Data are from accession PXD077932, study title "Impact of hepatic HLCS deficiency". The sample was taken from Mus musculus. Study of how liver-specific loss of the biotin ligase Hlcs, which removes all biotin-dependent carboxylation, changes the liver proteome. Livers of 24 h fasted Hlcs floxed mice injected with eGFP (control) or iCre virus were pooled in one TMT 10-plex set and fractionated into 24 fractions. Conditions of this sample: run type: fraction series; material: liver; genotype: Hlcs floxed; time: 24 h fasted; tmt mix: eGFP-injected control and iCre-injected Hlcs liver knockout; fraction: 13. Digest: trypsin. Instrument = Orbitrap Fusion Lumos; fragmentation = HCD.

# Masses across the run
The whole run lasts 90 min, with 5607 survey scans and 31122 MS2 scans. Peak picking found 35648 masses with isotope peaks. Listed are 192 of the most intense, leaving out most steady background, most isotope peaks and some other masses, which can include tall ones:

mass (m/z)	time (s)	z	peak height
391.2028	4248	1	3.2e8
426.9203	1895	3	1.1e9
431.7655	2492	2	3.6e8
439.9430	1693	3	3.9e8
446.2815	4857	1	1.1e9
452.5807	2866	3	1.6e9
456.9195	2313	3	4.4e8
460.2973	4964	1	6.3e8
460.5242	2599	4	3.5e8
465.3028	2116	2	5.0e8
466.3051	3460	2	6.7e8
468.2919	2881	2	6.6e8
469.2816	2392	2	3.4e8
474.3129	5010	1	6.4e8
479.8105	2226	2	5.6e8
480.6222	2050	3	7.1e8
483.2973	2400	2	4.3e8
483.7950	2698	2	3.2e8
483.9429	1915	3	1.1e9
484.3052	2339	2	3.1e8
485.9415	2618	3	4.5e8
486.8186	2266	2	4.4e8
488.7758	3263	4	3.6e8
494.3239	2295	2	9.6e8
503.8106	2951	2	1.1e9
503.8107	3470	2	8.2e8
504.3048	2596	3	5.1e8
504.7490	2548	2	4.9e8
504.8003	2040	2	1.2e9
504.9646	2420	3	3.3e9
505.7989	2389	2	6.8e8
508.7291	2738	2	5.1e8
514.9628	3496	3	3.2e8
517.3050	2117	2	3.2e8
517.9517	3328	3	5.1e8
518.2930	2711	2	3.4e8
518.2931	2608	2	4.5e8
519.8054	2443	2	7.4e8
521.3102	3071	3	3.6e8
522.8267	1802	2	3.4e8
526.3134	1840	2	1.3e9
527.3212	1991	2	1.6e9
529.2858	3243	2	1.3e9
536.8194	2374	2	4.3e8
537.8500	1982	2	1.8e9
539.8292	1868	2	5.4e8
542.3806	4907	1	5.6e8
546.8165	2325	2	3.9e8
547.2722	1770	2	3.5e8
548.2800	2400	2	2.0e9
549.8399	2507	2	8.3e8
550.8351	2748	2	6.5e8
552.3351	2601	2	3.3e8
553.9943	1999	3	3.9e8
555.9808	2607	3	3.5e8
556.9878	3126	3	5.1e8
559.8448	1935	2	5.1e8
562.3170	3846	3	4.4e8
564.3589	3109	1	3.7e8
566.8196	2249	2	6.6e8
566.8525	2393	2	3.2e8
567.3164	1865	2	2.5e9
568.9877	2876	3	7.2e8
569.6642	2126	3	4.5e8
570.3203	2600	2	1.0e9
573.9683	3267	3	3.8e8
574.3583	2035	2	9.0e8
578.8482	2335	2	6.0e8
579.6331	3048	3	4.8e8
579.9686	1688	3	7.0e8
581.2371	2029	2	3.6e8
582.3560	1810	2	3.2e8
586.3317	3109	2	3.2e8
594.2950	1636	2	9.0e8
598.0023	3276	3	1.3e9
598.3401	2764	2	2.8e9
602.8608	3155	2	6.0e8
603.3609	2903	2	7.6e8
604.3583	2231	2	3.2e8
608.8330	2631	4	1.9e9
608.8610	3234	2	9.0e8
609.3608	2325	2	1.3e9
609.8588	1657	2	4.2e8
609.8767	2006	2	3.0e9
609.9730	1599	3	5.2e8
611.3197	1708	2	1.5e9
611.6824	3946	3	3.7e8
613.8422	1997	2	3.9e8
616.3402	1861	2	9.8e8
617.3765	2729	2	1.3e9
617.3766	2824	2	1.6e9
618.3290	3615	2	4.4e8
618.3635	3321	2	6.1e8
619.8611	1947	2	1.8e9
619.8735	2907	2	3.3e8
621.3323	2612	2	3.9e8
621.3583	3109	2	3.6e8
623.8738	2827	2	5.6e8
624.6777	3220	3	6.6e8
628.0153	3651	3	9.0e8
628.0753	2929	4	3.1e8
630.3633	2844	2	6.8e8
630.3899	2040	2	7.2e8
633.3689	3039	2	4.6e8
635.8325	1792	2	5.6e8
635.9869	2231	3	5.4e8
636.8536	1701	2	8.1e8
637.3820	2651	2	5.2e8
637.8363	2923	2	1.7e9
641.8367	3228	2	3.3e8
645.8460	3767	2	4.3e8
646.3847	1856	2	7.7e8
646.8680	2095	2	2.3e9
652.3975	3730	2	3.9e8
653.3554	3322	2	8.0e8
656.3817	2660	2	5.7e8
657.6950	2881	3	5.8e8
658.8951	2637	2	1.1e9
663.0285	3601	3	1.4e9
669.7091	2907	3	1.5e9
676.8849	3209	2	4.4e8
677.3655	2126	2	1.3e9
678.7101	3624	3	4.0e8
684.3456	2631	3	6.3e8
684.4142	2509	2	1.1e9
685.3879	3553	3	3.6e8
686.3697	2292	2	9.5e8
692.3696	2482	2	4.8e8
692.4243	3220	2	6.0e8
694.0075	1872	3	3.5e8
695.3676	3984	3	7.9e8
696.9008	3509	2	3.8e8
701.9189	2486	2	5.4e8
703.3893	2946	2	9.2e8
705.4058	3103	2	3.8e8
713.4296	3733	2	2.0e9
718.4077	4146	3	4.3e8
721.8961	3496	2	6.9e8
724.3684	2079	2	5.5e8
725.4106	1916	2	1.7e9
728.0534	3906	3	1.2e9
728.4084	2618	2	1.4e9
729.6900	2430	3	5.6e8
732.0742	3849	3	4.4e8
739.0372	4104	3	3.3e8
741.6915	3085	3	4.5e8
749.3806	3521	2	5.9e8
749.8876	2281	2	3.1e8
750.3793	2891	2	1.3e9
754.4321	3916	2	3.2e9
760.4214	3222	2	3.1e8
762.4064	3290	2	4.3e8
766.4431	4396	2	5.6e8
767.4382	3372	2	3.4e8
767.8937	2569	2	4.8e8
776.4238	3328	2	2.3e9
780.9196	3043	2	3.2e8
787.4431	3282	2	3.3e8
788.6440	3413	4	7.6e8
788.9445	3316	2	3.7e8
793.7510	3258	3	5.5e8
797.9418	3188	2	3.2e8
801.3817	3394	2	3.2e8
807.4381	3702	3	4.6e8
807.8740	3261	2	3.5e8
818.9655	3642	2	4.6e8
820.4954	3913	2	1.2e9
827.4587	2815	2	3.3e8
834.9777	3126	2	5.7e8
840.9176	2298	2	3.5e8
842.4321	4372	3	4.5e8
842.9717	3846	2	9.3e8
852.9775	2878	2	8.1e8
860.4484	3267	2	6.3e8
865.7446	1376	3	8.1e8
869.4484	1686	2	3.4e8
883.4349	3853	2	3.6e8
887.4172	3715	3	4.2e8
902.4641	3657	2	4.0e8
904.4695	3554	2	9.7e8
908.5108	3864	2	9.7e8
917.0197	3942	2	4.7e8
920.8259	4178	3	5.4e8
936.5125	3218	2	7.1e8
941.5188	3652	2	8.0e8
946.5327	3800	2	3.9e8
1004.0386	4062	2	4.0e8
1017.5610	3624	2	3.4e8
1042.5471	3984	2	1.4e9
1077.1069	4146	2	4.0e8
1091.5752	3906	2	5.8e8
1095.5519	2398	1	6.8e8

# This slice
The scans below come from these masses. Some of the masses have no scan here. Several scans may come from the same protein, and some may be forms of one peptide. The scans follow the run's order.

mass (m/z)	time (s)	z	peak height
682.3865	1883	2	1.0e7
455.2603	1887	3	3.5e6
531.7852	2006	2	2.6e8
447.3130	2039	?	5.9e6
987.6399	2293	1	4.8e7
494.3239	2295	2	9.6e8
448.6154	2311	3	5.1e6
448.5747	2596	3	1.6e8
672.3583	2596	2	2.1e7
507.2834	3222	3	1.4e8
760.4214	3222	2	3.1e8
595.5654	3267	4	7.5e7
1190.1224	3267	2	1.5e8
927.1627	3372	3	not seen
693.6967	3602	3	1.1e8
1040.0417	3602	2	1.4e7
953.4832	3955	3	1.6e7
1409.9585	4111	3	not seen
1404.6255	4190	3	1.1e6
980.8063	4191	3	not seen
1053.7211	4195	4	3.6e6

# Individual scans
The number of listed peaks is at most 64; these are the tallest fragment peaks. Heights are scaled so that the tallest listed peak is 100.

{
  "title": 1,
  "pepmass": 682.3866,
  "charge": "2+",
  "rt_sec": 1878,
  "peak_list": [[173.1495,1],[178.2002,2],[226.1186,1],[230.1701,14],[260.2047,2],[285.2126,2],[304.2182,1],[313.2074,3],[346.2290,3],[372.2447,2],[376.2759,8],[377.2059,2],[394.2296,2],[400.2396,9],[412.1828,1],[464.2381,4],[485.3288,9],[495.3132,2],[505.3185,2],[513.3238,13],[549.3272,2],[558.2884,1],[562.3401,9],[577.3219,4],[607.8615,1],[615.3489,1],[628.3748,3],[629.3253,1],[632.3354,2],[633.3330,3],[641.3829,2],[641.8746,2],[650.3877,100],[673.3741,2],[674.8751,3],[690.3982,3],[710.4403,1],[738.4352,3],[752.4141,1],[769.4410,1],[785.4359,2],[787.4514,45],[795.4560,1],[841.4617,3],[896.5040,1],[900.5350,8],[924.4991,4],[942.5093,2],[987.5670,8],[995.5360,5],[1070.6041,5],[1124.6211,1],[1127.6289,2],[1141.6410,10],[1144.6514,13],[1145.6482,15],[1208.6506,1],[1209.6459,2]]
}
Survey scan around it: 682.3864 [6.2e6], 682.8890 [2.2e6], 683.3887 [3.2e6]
Leading candidate: (tmt)-M(ox)SLPQGEK(tmt) (prob. 99%)
From: Glutamine synthetase (Glul, P15105)
Annotated peaks: 230.1701 [whole tag], 376.2759 [y1], 377.2059 [b1], 394.2296 [y5^2], 400.2396 [b2-CH4SO], 412.1828 [int. PQGE], 464.2381 [b2], 505.3185 [y2], 513.3238 [b3-CH4SO], 549.3272 [a3], 562.3401 [y3], 577.3219 [b3], 650.3877 [precursor-CH4SO^2], 690.3982 [y4], 738.4352 [b5-CH4SO], 769.4410 [y5-H2O], 787.4514 [y5], 795.4560 [b6-CH4SO], 900.5350 [y6], 924.4991 [b7-CH4SO], 987.5670 [y7]

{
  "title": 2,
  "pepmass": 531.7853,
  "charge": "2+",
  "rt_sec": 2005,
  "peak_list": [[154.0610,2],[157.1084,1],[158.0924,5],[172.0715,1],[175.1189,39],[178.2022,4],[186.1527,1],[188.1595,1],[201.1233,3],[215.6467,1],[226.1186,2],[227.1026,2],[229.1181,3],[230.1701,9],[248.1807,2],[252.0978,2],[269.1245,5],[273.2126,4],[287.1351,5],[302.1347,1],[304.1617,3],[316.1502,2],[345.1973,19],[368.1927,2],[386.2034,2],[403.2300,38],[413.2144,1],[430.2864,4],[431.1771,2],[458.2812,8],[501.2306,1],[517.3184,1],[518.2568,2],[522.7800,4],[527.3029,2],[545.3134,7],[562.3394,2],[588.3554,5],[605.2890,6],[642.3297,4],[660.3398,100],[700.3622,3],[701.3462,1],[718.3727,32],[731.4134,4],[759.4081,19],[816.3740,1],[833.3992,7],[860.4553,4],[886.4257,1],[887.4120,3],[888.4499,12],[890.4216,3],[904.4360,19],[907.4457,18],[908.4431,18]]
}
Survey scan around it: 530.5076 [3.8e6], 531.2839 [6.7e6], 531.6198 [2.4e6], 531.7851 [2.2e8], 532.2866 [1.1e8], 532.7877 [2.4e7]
Leading candidate: (tmt)-DISDVER (prob. 99%)
From: Inorganic pyrophosphatase (Ppa1, Q9D819)
Annotated peaks: 157.1084 [y1-H2O], 158.0924 [y1-NH3], 175.1189 [y1], 201.1233 [int. IS], 229.1181 [int. VE], 230.1701 [whole tag], 287.1351 [y2-NH3], 302.1347 [int. SDV], 304.1617 [y2], 316.1502 [int. ISD], 345.1973 [b1], 386.2034 [y3-NH3], 403.2300 [y3], 430.2864 [a2], 431.1771 [int. SDVE], 458.2812 [b2], 501.2306 [y4-NH3], 517.3184 [a3], 518.2568 [y4], 522.7800 [precursor-H2O^2], 527.3029 [b3-H2O], 545.3134 [b3], 605.2890 [y5], 642.3297 [b4-H2O], 660.3398 [b4], 700.3622 [y6-H2O], 701.3462 [y6-NH3], 718.3727 [y6], 731.4134 [a5], 759.4081 [b5], 860.4553 [a6], 888.4499 [b6]

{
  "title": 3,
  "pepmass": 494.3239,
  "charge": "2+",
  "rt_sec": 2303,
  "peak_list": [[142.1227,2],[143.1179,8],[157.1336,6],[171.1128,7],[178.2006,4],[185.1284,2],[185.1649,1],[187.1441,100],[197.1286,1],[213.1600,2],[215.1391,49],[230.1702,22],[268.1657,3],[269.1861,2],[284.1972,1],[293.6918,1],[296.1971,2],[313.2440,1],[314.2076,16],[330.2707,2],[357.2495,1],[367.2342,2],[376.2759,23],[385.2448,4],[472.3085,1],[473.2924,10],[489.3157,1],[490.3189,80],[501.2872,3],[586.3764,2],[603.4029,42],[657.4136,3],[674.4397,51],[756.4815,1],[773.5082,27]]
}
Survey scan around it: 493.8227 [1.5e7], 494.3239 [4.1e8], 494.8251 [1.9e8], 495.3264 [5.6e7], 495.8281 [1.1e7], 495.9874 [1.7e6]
Leading candidate: TIVAINK(tmt) (prob. 99%)
From: Electron transfer flavoprotein subunit alpha, mitochondrial (Etfa, Q99LC5)
Annotated peaks: 143.1179 [int. VA-CO], 157.1336 [int. AI-CO], 171.1128 [int. VA], 185.1284 [int. AI], 185.1649 [int. IV-CO], 187.1441 [a2], 197.1286 [b2-H2O], 213.1600 [int. IV], 215.1391 [b2], 230.1702 [whole tag], 284.1972 [int. IVA], 296.1971 [b3-H2O], 314.2076 [b3], 357.2495 [a4], 367.2342 [b4-H2O], 376.2759 [y1], 385.2448 [b4], 472.3085 [y2-H2O], 473.2924 [y2-NH3], 490.3189 [y2], 586.3764 [y3-NH3], 603.4029 [y3], 657.4136 [y4-NH3], 674.4397 [y4], 756.4815 [y5-NH3], 773.5082 [y5]

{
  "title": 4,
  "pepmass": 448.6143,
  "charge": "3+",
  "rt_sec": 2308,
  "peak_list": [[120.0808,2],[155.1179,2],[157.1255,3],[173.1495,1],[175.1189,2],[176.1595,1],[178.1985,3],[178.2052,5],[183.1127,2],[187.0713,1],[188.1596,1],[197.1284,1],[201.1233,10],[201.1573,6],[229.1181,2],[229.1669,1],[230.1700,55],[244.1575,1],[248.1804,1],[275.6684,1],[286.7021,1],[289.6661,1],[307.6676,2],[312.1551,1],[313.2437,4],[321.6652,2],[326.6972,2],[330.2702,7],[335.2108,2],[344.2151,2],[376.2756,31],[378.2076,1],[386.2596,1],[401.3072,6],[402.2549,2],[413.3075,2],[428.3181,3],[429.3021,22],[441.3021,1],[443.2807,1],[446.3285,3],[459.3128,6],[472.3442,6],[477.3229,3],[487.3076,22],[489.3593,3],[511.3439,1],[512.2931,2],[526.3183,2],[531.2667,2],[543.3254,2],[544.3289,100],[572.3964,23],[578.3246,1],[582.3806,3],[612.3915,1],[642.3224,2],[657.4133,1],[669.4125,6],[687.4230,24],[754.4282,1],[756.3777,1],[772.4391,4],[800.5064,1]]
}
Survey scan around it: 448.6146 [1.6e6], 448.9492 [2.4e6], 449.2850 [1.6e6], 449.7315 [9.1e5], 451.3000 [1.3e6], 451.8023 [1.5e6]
Leading candidate: unknown

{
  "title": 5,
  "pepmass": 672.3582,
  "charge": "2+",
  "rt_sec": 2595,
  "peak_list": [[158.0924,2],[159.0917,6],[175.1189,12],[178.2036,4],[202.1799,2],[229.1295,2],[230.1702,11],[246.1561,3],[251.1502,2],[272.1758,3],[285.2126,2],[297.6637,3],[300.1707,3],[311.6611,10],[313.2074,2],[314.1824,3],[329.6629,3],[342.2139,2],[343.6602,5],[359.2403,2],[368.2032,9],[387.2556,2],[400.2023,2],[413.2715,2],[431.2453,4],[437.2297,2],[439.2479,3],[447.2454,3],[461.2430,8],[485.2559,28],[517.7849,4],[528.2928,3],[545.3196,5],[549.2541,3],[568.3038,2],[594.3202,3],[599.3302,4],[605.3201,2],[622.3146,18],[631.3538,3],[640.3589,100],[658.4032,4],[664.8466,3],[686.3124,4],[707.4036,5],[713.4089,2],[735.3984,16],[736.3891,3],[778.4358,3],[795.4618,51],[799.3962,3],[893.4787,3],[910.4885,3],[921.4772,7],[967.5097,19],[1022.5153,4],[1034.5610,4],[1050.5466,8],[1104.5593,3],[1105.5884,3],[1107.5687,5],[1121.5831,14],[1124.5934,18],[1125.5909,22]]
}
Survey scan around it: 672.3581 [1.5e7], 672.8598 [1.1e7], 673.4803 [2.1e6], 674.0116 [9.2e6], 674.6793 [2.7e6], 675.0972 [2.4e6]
Leading candidate: (tmt)-M(ox)GDHLWIAR (prob. 99%)
From: Glutamine synthetase (Glul, P15105)
Annotated peaks: 158.0924 [y1-NH3], 159.0917 [Imm-W], 175.1189 [y1], 229.1295 [y2-NH3], 230.1702 [whole tag], 246.1561 [y2], 342.2139 [y3-NH3], 343.6602 [b4^2], 359.2403 [y3], 400.2023 [b5^2], 437.2297 [int. HLW], 485.2559 [b3-CH4SO], 528.2928 [y4-NH3], 545.3196 [y4], 549.2541 [b3], 622.3146 [b4-CH4SO], 640.3589 [precursor-CH4SO^2], 658.4032 [y5], 686.3124 [b4], 735.3984 [b5-CH4SO], 778.4358 [y6-NH3], 795.4618 [y6], 799.3962 [b5], 910.4885 [y7], 921.4772 [b6-CH4SO], 967.5097 [y8], 1034.5610 [b7-CH4SO]

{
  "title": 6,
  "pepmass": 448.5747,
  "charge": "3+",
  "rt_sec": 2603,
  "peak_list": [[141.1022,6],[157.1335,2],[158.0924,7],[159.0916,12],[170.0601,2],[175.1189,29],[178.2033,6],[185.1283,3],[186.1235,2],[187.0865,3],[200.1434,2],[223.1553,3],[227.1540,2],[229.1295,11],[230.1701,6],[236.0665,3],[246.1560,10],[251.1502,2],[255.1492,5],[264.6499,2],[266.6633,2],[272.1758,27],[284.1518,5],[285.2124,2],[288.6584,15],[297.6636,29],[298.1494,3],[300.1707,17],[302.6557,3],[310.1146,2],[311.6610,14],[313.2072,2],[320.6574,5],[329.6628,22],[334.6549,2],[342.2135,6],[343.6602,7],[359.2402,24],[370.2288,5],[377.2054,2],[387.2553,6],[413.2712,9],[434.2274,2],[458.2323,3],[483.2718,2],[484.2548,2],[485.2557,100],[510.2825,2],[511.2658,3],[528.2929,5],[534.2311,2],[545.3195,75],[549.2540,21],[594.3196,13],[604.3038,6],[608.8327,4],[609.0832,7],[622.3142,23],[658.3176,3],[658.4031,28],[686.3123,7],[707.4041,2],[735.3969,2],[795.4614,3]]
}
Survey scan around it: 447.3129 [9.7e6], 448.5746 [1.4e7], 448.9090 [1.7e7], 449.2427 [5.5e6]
The same neutral mass as scan 5, at another charge and at about the same time. Shared peaks include scan 5's b4, b4^2, y1, y2, y3, y4, y5 and y6.
Leading candidate: (tmt)-M(ox)GDHLWIAR (prob. 99%)
From: Glutamine synthetase (Glul, P15105)
Annotated peaks: 157.1335 [int. IA-CO], 158.0924 [y1-NH3], 159.0916 [Imm-W], 175.1189 [y1], 185.1283 [int. IA], 223.1553 [int. HL-CO], 229.1295 [y2-NH3], 230.1701 [whole tag], 246.1560 [y2], 251.1502 [int. HL], 264.6499 [y4-NH3^2], 272.1758 [int. LW-CO], 300.1707 [int. LW], 310.1146 [int. GDH], 334.6549 [b4-H2O^2], 342.2135 [y3-NH3], 343.6602 [b4^2], 359.2402 [y3], 370.2288 [b2-CH4SO], 377.2054 [b1], 434.2274 [b2], 484.2548 [y8^2], 485.2557 [b3-CH4SO], 528.2929 [y4-NH3], 545.3195 [y4], 549.2540 [b3], 622.3142 [b4-CH4SO], 658.3176 [a4], 658.4031 [y5], 686.3123 [b4], 735.3969 [b5-CH4SO], 795.4614 [y6]

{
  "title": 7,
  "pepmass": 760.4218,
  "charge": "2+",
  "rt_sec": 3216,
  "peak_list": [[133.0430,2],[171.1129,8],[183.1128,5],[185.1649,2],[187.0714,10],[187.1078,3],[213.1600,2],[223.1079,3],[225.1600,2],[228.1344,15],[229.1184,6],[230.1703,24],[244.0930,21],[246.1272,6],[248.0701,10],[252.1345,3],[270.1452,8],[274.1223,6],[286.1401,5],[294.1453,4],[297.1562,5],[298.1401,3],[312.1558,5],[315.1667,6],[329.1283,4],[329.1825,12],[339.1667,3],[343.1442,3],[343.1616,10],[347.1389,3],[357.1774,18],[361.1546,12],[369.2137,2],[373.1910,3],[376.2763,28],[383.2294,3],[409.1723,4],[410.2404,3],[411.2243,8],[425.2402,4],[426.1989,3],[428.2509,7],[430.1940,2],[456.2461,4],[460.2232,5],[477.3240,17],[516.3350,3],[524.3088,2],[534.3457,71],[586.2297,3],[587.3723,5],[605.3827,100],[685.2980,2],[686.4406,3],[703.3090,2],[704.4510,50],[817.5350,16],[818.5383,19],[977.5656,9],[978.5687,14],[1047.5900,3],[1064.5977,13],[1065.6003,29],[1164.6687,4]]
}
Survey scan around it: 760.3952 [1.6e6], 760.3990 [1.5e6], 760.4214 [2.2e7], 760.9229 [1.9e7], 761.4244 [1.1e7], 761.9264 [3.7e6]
Leading candidate: LGGEVSC(cam)LVAGTK(tmt) (prob. 99%)
From: Electron transfer flavoprotein subunit alpha, mitochondrial (Etfa, Q99LC5)
Annotated peaks: 133.0430 [Imm-C(cam)], 171.1129 [b2], 185.1649 [int. LV-CO], 187.0714 [int. GE], 187.1078 [int. VS], 213.1600 [int. LV], 228.1344 [b3], 229.1184 [int. EV], 230.1703 [whole tag], 244.0930 [int. GGE], 246.1272 [int. C(cam)L-CO], 248.0701 [int. SC(cam)], 274.1223 [int. C(cam)L], 286.1401 [int. GEV], 329.1283 [int. VSC(cam)-H2O], 329.1825 [a4], 339.1667 [b4-H2O], 343.1442 [int. SC(cam)L-H2O], 343.1616 [int. GGEV], 347.1389 [int. VSC(cam)], 357.1774 [b4], 361.1546 [int. SC(cam)L], 373.1910 [int. C(cam)LV], 376.2763 [y1], 428.2509 [a5], 456.2461 [b5], 460.2232 [int. VSC(cam)L], 477.3240 [y2], 516.3350 [y3-H2O], 534.3457 [y3], 587.3723 [y4-H2O], 605.3827 [y4], 685.2980 [b7-H2O], 686.4406 [y5-H2O], 703.3090 [b7], 704.4510 [y5], 817.5350 [y6], 977.5656 [y7], 1064.5977 [y8]

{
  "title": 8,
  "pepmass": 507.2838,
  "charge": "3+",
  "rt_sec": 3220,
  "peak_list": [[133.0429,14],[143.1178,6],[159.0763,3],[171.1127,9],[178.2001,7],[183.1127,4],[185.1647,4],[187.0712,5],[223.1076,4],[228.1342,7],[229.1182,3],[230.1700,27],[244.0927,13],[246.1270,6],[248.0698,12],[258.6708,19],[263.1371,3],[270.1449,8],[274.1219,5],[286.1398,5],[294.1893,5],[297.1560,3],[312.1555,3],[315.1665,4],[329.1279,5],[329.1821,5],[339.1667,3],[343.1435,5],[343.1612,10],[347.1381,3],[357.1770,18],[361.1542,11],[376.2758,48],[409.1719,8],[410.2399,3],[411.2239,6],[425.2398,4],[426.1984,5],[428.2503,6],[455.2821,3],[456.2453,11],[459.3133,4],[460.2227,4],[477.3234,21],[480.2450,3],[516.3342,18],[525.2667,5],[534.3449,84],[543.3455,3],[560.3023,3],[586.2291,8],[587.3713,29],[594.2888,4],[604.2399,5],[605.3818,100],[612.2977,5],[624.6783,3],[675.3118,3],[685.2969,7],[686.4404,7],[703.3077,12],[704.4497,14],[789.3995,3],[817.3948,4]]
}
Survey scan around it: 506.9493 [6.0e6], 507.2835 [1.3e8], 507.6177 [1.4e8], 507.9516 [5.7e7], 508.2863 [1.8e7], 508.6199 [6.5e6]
Same neutral mass as scan 7, in a different charge state and at about the same time. Recurring here: that scan's b4, b5, b7, y1, y2, y3, y4 and y5.
Leading candidate: LGGEVSC(cam)LVAGTK(tmt) (prob. 99%)
From: Electron transfer flavoprotein subunit alpha, mitochondrial (Etfa, Q99LC5)
Annotated peaks: 133.0429 [Imm-C(cam)], 143.1178 [a2], 159.0763 [int. GT], 171.1127 [b2], 187.0712 [int. GE], 228.1342 [b3], 229.1182 [int. EV], 230.1700 [whole tag], 244.0927 [int. GGE], 246.1270 [int. C(cam)L-CO], 248.0698 [int. SC(cam)], 258.6708 [y3-H2O^2], 274.1219 [int. C(cam)L], 286.1398 [int. GEV], 294.1893 [y4-H2O^2], 329.1279 [int. VSC(cam)-H2O], 329.1821 [a4], 339.1667 [b4-H2O], 343.1435 [int. SC(cam)L-H2O], 343.1612 [int. GGEV], 347.1381 [int. VSC(cam)], 357.1770 [b4], 361.1542 [int. SC(cam)L], 376.2758 [y1], 428.2503 [a5], 456.2453 [b5], 459.3133 [y2-H2O], 460.2227 [int. VSC(cam)L], 477.3234 [y2], 516.3342 [y3-H2O], 525.2667 [b6-H2O], 534.3449 [y3], 587.3713 [y4-H2O], 605.3818 [y4], 675.3118 [a7], 685.2969 [b7-H2O], 686.4404 [y5-H2O], 703.3077 [b7], 704.4497 [y5]

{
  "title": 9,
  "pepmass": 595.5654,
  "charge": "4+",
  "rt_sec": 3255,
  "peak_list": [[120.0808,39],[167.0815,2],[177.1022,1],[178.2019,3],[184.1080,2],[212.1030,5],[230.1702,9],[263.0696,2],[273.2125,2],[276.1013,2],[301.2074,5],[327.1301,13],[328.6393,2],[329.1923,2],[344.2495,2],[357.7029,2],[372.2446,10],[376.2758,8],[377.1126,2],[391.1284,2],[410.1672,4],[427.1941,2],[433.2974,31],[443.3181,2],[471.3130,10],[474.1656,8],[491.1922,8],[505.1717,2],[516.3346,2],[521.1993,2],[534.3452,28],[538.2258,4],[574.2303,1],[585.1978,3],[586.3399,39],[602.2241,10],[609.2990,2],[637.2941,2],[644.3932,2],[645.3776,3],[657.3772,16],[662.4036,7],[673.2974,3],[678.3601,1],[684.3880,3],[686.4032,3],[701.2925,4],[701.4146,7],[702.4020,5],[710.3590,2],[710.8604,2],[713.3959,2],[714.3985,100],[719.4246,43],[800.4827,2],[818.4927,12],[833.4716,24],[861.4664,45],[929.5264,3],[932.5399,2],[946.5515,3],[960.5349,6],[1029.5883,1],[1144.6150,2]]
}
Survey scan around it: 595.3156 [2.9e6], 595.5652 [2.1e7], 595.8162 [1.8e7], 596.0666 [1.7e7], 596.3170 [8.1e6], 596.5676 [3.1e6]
Leading candidate: (tmt)-AAVDAGFVPNDM(ox)QVGQTGK(tmt) (prob. 99%)
From: Electron transfer flavoprotein subunit alpha, mitochondrial (Etfa, Q99LC5)
Annotated peaks: 120.0808 [Imm-F], 184.1080 [int. PN-CO], 212.1030 [int. PN], 230.1702 [whole tag], 263.0696 [int. DM(ox)], 273.2125 [a1], 276.1013 [int. M(ox)Q], 301.2074 [b1], 327.1301 [int. PND], 344.2495 [a2], 372.2446 [b2], 376.2758 [y1], 377.1126 [int. NDM(ox)], 391.1284 [int. DM(ox)Q], 433.2974 [y2], 443.3181 [a3], 471.3130 [b3], 474.1656 [int. PNDM(ox)], 505.1717 [int. NDM(ox)Q], 516.3346 [y3-H2O], 534.3452 [y3], 586.3399 [b4], 602.2241 [int. PNDM(ox)Q], 644.3932 [y4-H2O], 645.3776 [y4-NH3], 657.3772 [b5], 662.4036 [y4], 678.3601 [y11-CH4SO^2], 686.4032 [a6], 701.2925 [int. PNDM(ox)QV], 701.4146 [y5-H2O], 702.4020 [y5-NH3], 710.3590 [y11^2], 710.8604 [y11^2 iso1], 714.3985 [b6], 719.4246 [y5], 800.4827 [y6-H2O], 818.4927 [y6], 833.4716 [a7], 861.4664 [b7], 929.5264 [y7-NH3], 932.5399 [a8], 946.5515 [y7], 960.5349 [b8], 1029.5883 [y8-CH4SO], 1144.6150 [y9-CH4SO]

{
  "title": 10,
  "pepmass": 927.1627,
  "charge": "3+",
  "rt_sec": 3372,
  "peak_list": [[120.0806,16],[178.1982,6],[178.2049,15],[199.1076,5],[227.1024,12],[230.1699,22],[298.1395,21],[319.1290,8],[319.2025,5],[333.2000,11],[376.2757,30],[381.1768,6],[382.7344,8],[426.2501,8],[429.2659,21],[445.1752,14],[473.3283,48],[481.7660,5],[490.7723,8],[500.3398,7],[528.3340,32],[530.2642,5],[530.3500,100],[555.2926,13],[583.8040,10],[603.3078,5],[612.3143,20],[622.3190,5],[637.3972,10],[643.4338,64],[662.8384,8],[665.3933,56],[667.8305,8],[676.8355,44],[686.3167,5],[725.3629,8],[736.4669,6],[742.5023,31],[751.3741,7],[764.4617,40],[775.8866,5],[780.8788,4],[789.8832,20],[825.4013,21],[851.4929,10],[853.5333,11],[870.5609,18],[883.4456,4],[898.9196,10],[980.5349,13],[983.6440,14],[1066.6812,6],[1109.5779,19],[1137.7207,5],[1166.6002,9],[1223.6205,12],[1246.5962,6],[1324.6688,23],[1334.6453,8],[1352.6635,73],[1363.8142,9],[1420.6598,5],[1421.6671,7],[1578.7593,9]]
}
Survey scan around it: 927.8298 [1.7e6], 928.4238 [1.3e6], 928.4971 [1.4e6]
Leading candidate: (tmt)-AQVHVSEEGGEPEAM(ox)LQVLGPK(tmt) (prob. 99%)
From: Gelsolin (Gsn, P13020)
Annotated peaks: 199.1076 [int. EP-CO], 227.1024 [int. EP], 230.1699 [whole tag], 298.1395 [int. PEA], 333.2000 [b4^2], 376.2757 [y1], 382.7344 [b5^2], 426.2501 [b6^2], 429.2659 [b2], 445.1752 [int. PEAM(ox)], 473.3283 [y2], 481.7660 [b7-H2O^2], 490.7723 [b7^2], 500.3398 [a3], 528.3340 [b3], 530.3500 [y3], 555.2926 [b8^2], 583.8040 [b9^2], 603.3078 [b10-H2O^2], 612.3143 [b10^2], 637.3972 [a4], 643.4338 [y4], 665.3933 [b4], 667.8305 [b11-H2O^2], 676.8355 [b11^2], 686.3167 [int. PEAM(ox)LQ], 725.3629 [b12^2], 736.4669 [a5], 742.5023 [y5], 764.4617 [b5], 780.8788 [b13-H2O^2], 789.8832 [b13^2], 825.4013 [b14^2], 851.4929 [b6], 853.5333 [y6-NH3], 870.5609 [y6], 898.9196 [b15^2], 980.5349 [b7], 983.6440 [y7], 1066.6812 [y8-CH4SO], 1109.5779 [b8], 1137.7207 [y9-CH4SO], 1166.6002 [b9], 1223.6205 [b10], 1324.6688 [a11], 1334.6453 [b11-H2O], 1352.6635 [b11], 1363.8142 [y11-CH4SO], 1578.7593 [b13]

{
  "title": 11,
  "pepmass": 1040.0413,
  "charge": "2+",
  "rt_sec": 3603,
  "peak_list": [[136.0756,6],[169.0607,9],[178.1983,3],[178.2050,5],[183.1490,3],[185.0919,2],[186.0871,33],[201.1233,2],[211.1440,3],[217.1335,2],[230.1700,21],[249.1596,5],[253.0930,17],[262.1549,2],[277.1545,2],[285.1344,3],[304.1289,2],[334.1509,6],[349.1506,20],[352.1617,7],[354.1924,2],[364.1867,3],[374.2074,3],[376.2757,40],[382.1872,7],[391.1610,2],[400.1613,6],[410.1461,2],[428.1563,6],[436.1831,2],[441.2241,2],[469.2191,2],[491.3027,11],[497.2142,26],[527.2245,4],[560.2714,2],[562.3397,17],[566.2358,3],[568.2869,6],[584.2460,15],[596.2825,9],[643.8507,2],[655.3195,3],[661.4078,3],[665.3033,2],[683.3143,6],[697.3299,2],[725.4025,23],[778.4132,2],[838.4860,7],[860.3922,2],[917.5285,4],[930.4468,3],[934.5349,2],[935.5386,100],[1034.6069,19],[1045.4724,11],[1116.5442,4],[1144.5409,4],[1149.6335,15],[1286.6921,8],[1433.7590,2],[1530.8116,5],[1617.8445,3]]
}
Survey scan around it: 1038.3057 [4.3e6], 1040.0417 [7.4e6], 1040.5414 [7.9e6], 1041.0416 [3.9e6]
Leading candidate: GQYISPFHDVPIYADK(tmt) (prob. 99%)
From: Inorganic pyrophosphatase (Ppa1, Q9D819)
Annotated peaks: 136.0756 [Imm-Y], 169.0607 [b2-NH3], 183.1490 [int. PI-CO], 185.0919 [int. SP], 186.0871 [b2], 201.1233 [int. IS], 211.1440 [int. PI], 230.1700 [whole tag], 249.1596 [int. YI-CO], 253.0930 [int. HD], 277.1545 [int. YI], 285.1344 [int. FH], 349.1506 [b3], 352.1617 [int. HDV], 364.1867 [int. YIS], 374.2074 [int. PIY], 376.2757 [y1], 382.1872 [int. PFH], 400.1613 [int. FHD], 469.2191 [int. SPFH], 491.3027 [y2], 497.2142 [int. PFHD], 560.2714 [int. PIYAD], 562.3397 [y3], 596.2825 [int. PFHDV], 643.8507 [y9^2], 725.4025 [y4], 838.4860 [y5], 917.5285 [y6-H2O], 930.4468 [b8], 935.5386 [y6], 1034.6069 [y7], 1045.4724 [b9], 1116.5442 [a10], 1144.5409 [b10], 1149.6335 [y8], 1286.6921 [y9], 1433.7590 [y10], 1530.8116 [y11], 1617.8445 [y12]

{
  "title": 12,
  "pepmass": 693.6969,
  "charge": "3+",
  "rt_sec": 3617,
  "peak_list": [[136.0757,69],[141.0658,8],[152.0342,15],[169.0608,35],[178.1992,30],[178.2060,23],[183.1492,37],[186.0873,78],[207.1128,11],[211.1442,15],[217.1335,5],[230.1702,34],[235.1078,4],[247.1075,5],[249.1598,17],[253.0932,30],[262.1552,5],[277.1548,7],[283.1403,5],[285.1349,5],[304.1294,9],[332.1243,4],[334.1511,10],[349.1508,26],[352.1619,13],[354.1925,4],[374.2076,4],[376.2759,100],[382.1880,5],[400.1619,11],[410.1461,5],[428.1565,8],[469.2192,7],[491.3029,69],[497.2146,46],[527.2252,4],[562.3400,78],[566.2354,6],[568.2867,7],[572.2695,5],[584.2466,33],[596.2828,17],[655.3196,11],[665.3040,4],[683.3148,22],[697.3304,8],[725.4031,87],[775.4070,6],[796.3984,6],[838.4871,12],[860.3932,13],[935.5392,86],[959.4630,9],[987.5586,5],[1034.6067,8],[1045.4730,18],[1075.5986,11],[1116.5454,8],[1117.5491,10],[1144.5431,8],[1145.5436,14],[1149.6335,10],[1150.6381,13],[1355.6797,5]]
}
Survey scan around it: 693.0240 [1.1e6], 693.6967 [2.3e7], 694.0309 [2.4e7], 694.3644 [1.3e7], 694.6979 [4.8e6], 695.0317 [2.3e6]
Same neutral mass as scan 11, at another charge and at about the same time. Recurring here: scan 11's y1, y2, y3, y4, y5, y6, y7 and y8.
Leading candidate: GQYISPFHDVPIYADK(tmt) (prob. 99%)
From: Inorganic pyrophosphatase (Ppa1, Q9D819)
Annotated peaks: 136.0757 [Imm-Y], 169.0608 [b2-NH3], 183.1492 [int. PI-CO], 186.0873 [b2], 207.1128 [int. YA-CO], 211.1442 [int. PI], 230.1702 [whole tag], 235.1078 [int. YA], 249.1598 [int. YI-CO], 253.0932 [int. HD], 277.1548 [int. YI], 285.1349 [int. FH], 332.1243 [b3-NH3], 349.1508 [b3], 352.1619 [int. HDV], 374.2076 [int. PIY], 376.2759 [y1], 382.1880 [int. PFH], 400.1619 [int. FHD], 469.2192 [int. SPFH], 491.3029 [y2], 497.2146 [int. PFHD], 562.3400 [y3], 596.2828 [int. PFHDV], 725.4031 [y4], 838.4871 [y5], 935.5392 [y6], 1034.6067 [y7], 1045.4730 [b9], 1116.5454 [a10], 1117.5491 [a10 iso1], 1144.5431 [b10], 1149.6335 [y8], 1150.6381 [y8 iso1]

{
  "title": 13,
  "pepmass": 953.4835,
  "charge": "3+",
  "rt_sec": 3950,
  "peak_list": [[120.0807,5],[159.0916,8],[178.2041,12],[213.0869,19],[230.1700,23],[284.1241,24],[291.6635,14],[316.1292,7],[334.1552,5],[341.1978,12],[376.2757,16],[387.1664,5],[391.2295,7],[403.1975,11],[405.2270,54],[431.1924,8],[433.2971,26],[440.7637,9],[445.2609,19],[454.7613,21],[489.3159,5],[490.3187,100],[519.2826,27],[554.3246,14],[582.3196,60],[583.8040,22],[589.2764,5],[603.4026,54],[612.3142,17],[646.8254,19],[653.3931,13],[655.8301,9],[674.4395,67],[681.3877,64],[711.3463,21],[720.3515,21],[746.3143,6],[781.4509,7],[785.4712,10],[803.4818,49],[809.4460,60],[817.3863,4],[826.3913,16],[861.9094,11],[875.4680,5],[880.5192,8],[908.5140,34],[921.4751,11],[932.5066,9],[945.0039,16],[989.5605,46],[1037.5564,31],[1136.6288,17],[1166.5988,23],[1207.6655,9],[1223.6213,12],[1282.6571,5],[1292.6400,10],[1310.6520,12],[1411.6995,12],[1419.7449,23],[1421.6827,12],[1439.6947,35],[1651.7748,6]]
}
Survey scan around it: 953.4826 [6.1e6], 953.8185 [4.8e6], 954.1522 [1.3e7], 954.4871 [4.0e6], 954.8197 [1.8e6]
Leading candidate: (tmt)-SQHVQVEEGSEPDAFWEALGGK(tmt) (prob. 99%)
From: Gelsolin (Gsn, P13020)
Annotated peaks: 120.0807 [Imm-F], 159.0916 [Imm-W], 213.0869 [int. PD], 230.1700 [whole tag], 284.1241 [int. PDA], 291.6635 [b3^2], 316.1292 [int. WE], 334.1552 [int. FW], 341.1978 [b4^2], 376.2757 [y1], 387.1664 [int. WEA], 405.2270 [b5^2], 431.1924 [int. PDAF], 433.2971 [y2], 445.2609 [b2], 454.7613 [b6^2], 490.3187 [y3], 519.2826 [b7^2], 554.3246 [a3], 582.3196 [b3], 583.8040 [b8^2], 603.4026 [y4], 612.3142 [b9^2], 646.8254 [b10-H2O^2], 653.3931 [a4], 655.8301 [b10^2], 674.4395 [y5], 681.3877 [b4], 711.3463 [b11-H2O^2], 720.3515 [b11^2], 746.3143 [int. PDAFWE], 781.4509 [a5], 785.4712 [y6-H2O], 803.4818 [y6], 809.4460 [b5], 817.3863 [b13-H2O^2], 826.3913 [b13^2], 861.9094 [b14^2], 880.5192 [a6], 908.5140 [b6], 989.5605 [y7], 1037.5564 [b7], 1136.6288 [y8], 1166.5988 [b8], 1207.6655 [y9], 1223.6213 [b9], 1282.6571 [a10], 1292.6400 [b10-H2O], 1310.6520 [b10], 1411.6995 [a11], 1419.7449 [y11], 1421.6827 [b11-H2O], 1439.6947 [b11], 1651.7748 [b13]

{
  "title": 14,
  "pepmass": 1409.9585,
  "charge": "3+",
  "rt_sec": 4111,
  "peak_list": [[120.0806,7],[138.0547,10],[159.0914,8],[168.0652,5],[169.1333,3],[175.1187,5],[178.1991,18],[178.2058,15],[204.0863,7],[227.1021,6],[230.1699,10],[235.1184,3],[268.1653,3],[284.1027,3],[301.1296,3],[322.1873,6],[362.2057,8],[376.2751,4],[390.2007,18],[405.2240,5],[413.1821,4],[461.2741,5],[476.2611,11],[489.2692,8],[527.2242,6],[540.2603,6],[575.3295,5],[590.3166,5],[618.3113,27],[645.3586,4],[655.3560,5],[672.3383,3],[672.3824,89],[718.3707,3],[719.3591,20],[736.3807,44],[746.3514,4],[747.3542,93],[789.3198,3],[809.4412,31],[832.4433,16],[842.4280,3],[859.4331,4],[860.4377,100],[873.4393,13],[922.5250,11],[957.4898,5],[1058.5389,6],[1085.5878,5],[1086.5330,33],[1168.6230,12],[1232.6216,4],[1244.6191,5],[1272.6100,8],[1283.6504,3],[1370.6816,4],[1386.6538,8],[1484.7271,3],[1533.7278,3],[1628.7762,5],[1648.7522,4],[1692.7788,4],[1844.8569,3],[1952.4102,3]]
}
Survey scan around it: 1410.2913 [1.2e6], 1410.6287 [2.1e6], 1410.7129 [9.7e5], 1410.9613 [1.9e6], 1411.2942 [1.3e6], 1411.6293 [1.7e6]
Leading candidate: (tmt)-C(cam)VEELPEWNFDGSSTFQSEGSNSDM(ox)YLHPVAM(ox)FR (prob. 99%)
From: Glutamine synthetase (Glul, P15105)
Annotated peaks: 120.0806 [Imm-F], 159.0914 [Imm-W], 175.1187 [y1], 227.1021 [int. PE], 230.1699 [whole tag], 235.1184 [int. HP], 268.1653 [int. PVA], 301.1296 [int. WN], 322.1873 [y2], 362.2057 [a1], 390.2007 [b1], 405.2240 [y3-CH4SO], 413.1821 [int. PEW], 461.2741 [a2], 476.2611 [y4-CH4SO], 489.2692 [b2], 527.2242 [int. PEWN], 540.2603 [y4], 575.3295 [y5-CH4SO], 590.3166 [a3], 618.3113 [b3], 672.3824 [y6-CH4SO], 719.3591 [y6-NH3], 736.3807 [y6], 747.3542 [b4], 789.3198 [int. PEWNFD], 809.4412 [y7-CH4SO], 832.4433 [a5], 842.4280 [b5-H2O], 860.4377 [b5], 873.4393 [y7], 922.5250 [y8-CH4SO], 957.4898 [b6], 1058.5389 [a7], 1085.5878 [y9-CH4SO], 1086.5330 [b7], 1232.6216 [y10-CH4SO], 1244.6191 [a8], 1272.6100 [b8], 1386.6538 [b9], 1533.7278 [b10], 1648.7522 [b11], 1692.7788 [y15-CH4SO]

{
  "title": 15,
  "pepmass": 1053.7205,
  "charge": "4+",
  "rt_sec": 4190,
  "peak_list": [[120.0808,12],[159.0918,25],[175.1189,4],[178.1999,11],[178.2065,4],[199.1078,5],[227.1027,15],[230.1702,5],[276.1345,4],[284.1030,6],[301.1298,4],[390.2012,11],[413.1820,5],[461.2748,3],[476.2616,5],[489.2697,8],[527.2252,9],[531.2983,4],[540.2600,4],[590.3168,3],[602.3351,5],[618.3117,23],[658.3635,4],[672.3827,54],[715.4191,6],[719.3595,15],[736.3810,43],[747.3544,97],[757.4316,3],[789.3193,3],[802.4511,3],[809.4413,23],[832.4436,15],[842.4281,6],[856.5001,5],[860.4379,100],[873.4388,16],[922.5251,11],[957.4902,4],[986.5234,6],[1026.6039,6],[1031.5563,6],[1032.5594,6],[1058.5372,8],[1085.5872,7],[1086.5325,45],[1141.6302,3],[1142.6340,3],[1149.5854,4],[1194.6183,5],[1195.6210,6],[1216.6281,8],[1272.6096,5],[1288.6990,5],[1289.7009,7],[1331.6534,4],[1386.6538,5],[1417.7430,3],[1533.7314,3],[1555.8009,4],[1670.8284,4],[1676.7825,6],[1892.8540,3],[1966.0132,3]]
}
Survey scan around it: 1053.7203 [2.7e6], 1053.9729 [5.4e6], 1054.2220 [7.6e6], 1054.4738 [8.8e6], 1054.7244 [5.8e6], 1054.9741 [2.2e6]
Relative to scan 14, the neutral mass is about 16.00 Da lighter. Recurring here: that scan's b7, b8, b9, b10, y1, y4, y6 and y7.
Leading candidate: (tmt)-C(cam)VEELPEWNFDGSSTFQSEGSNSDMYLHPVAM(ox)FR (prob. 90%)
From: Glutamine synthetase (Glul, P15105)
Annotated peaks: 120.0808 [Imm-F], 159.0918 [Imm-W], 175.1189 [y1], 199.1078 [int. PE-CO], 227.1027 [int. PE], 230.1702 [whole tag], 276.1345 [int. FQ], 301.1298 [int. WN], 390.2012 [b1], 413.1820 [int. PEW], 461.2748 [a2], 476.2616 [y4-CH4SO], 489.2697 [b2], 527.2252 [int. PEWN], 540.2600 [y4], 590.3168 [a3], 618.3117 [b3], 672.3827 [y6-CH4SO], 719.3595 [y6-NH3], 736.3810 [y6], 747.3544 [b4], 789.3193 [int. PEWNFD], 809.4413 [y7-CH4SO], 832.4436 [a5], 842.4281 [b5-H2O], 860.4379 [b5], 873.4388 [y7], 922.5251 [y8-CH4SO], 957.4902 [b6], 986.5234 [y8], 1058.5372 [a7], 1085.5872 [y9-CH4SO], 1086.5325 [b7], 1149.5854 [y9], 1216.6281 [y10-CH4SO], 1272.6096 [b8], 1331.6534 [y11-CH4SO], 1386.6538 [b9], 1533.7314 [b10], 1676.7825 [y15-CH4SO], 1892.8540 [y17-CH4SO]
Likely also present: (tmt)-VSDAISTQYPVVDHEFDAVVVGAGGAGLR, charge 3, m/z 1053.55; its peaks: 531.2983 [b3], 602.3351 [b4], 658.3635 [y8], 715.4191 [b5], 757.4316 [y9], 802.4511 [b6], 856.5001 [y10], 1026.6039 [y12], 1031.5563 [b8], 1141.6302 [y13], 1194.6183 [b9], 1288.6990 [y14], 1417.7430 [y15]

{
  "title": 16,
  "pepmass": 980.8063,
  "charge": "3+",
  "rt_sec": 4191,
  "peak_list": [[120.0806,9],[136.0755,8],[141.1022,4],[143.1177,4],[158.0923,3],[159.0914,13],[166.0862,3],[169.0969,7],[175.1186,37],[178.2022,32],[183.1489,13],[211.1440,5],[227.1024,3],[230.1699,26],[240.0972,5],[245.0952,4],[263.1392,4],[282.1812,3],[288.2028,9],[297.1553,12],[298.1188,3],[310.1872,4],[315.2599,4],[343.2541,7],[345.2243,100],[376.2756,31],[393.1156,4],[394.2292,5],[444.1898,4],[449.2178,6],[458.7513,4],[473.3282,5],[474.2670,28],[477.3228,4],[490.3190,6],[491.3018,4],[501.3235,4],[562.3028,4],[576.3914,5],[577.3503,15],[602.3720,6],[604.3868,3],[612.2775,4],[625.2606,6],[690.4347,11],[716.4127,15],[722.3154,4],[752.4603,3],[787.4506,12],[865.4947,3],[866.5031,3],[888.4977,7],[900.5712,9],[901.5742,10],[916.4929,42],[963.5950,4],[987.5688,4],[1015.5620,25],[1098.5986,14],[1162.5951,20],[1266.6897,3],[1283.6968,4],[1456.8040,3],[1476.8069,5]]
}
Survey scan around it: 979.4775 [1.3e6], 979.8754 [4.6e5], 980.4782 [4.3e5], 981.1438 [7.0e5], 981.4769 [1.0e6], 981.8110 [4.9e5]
Leading candidate: (tmt)-ITGTNAEVM(ox)PAQWEFQIGPC(triox)EGIR (prob. 90%)
From: Glutamine synthetase (Glul, P15105)
Annotated peaks: 120.0806 [Imm-F], 141.1022 [int. PA-CO], 158.0923 [y1-NH3], 159.0914 [Imm-W], 169.0969 [int. PA], 175.1186 [y1], 230.1699 [whole tag], 245.0952 [int. M(ox)P], 288.2028 [y2], 297.1553 [int. PAQ], 315.2599 [a1], 343.2541 [b1], 345.2243 [y3], 444.1898 [int. QWE], 473.3282 [a3], 474.2670 [y4], 501.3235 [b3], 602.3720 [b4], 612.2775 [int. PAQWE], 625.2606 [y5], 716.4127 [b5], 722.3154 [y6], 787.4506 [b6], 888.4977 [a7], 916.4929 [b7], 987.5688 [a8], 1015.5620 [b8], 1098.5986 [b9-CH4SO], 1162.5951 [b9], 1266.6897 [b11-CH4SO]

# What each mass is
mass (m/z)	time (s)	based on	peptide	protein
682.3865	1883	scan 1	(tmt)-M(ox)SLPQGEK(tmt)	Glul
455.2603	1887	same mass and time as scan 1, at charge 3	(tmt)-M(ox)SLPQGEK(tmt)	Glul
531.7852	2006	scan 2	(tmt)-DISDVER	Ppa1
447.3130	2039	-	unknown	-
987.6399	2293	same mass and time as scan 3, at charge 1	TIVAINK(tmt)	Etfa
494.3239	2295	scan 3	TIVAINK(tmt)	Etfa
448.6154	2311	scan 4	unknown	-
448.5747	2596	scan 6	(tmt)-M(ox)GDHLWIAR	Glul
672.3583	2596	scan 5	(tmt)-M(ox)GDHLWIAR	Glul
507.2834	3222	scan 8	LGGEVSC(cam)LVAGTK(tmt)	Etfa
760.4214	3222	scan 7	LGGEVSC(cam)LVAGTK(tmt)	Etfa
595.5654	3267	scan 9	(tmt)-AAVDAGFVPNDM(ox)QVGQTGK(tmt)	Etfa
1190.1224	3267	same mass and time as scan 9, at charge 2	(tmt)-AAVDAGFVPNDM(ox)QVGQTGK(tmt)	Etfa
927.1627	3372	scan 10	(tmt)-AQVHVSEEGGEPEAM(ox)LQVLGPK(tmt)	Gsn
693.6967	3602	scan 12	GQYISPFHDVPIYADK(tmt)	Ppa1
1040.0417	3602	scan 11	GQYISPFHDVPIYADK(tmt)	Ppa1
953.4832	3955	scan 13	(tmt)-SQHVQVEEGSEPDAFWEALGGK(tmt)	Gsn
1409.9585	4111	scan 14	(tmt)-C(cam)VEELPEWNFDGSSTFQSEGSNSDM(ox)YLHPVAM(ox)FR	Glul
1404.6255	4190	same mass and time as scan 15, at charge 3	(tmt)-C(cam)VEELPEWNFDGSSTFQSEGSNSDMYLHPVAM(ox)FR	Glul
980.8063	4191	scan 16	(tmt)-ITGTNAEVM(ox)PAQWEFQIGPC(triox)EGIR	Glul
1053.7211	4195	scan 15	(tmt)-C(cam)VEELPEWNFDGSSTFQSEGSNSDMYLHPVAM(ox)FR	Glul

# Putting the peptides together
- Scans 1, 5, 6, 14, 15 and 16: 4 peptides of Glutamine synthetase (Glul, P15105). These scans cover residues 18-25, 53-86 and 190-222 of its 373 residues.
- Scans 2, 11 and 12: 2 peptides of Inorganic pyrophosphatase (Ppa1, Q9D819). These scans cover residues 26-41 and 171-177 of its 289 residues.
- Scans 3, 7, 8 and 9: 3 peptides of Electron transfer flavoprotein subunit alpha, mitochondrial (Etfa, Q99LC5). These scans cover residues 47-59, 250-268 and 295-301 of its 333 residues.
- Scans 10 and 13: 2 peptides of Gelsolin (Gsn, P13020). These scans cover residues 254-275 and 625-646 of its 780 residues.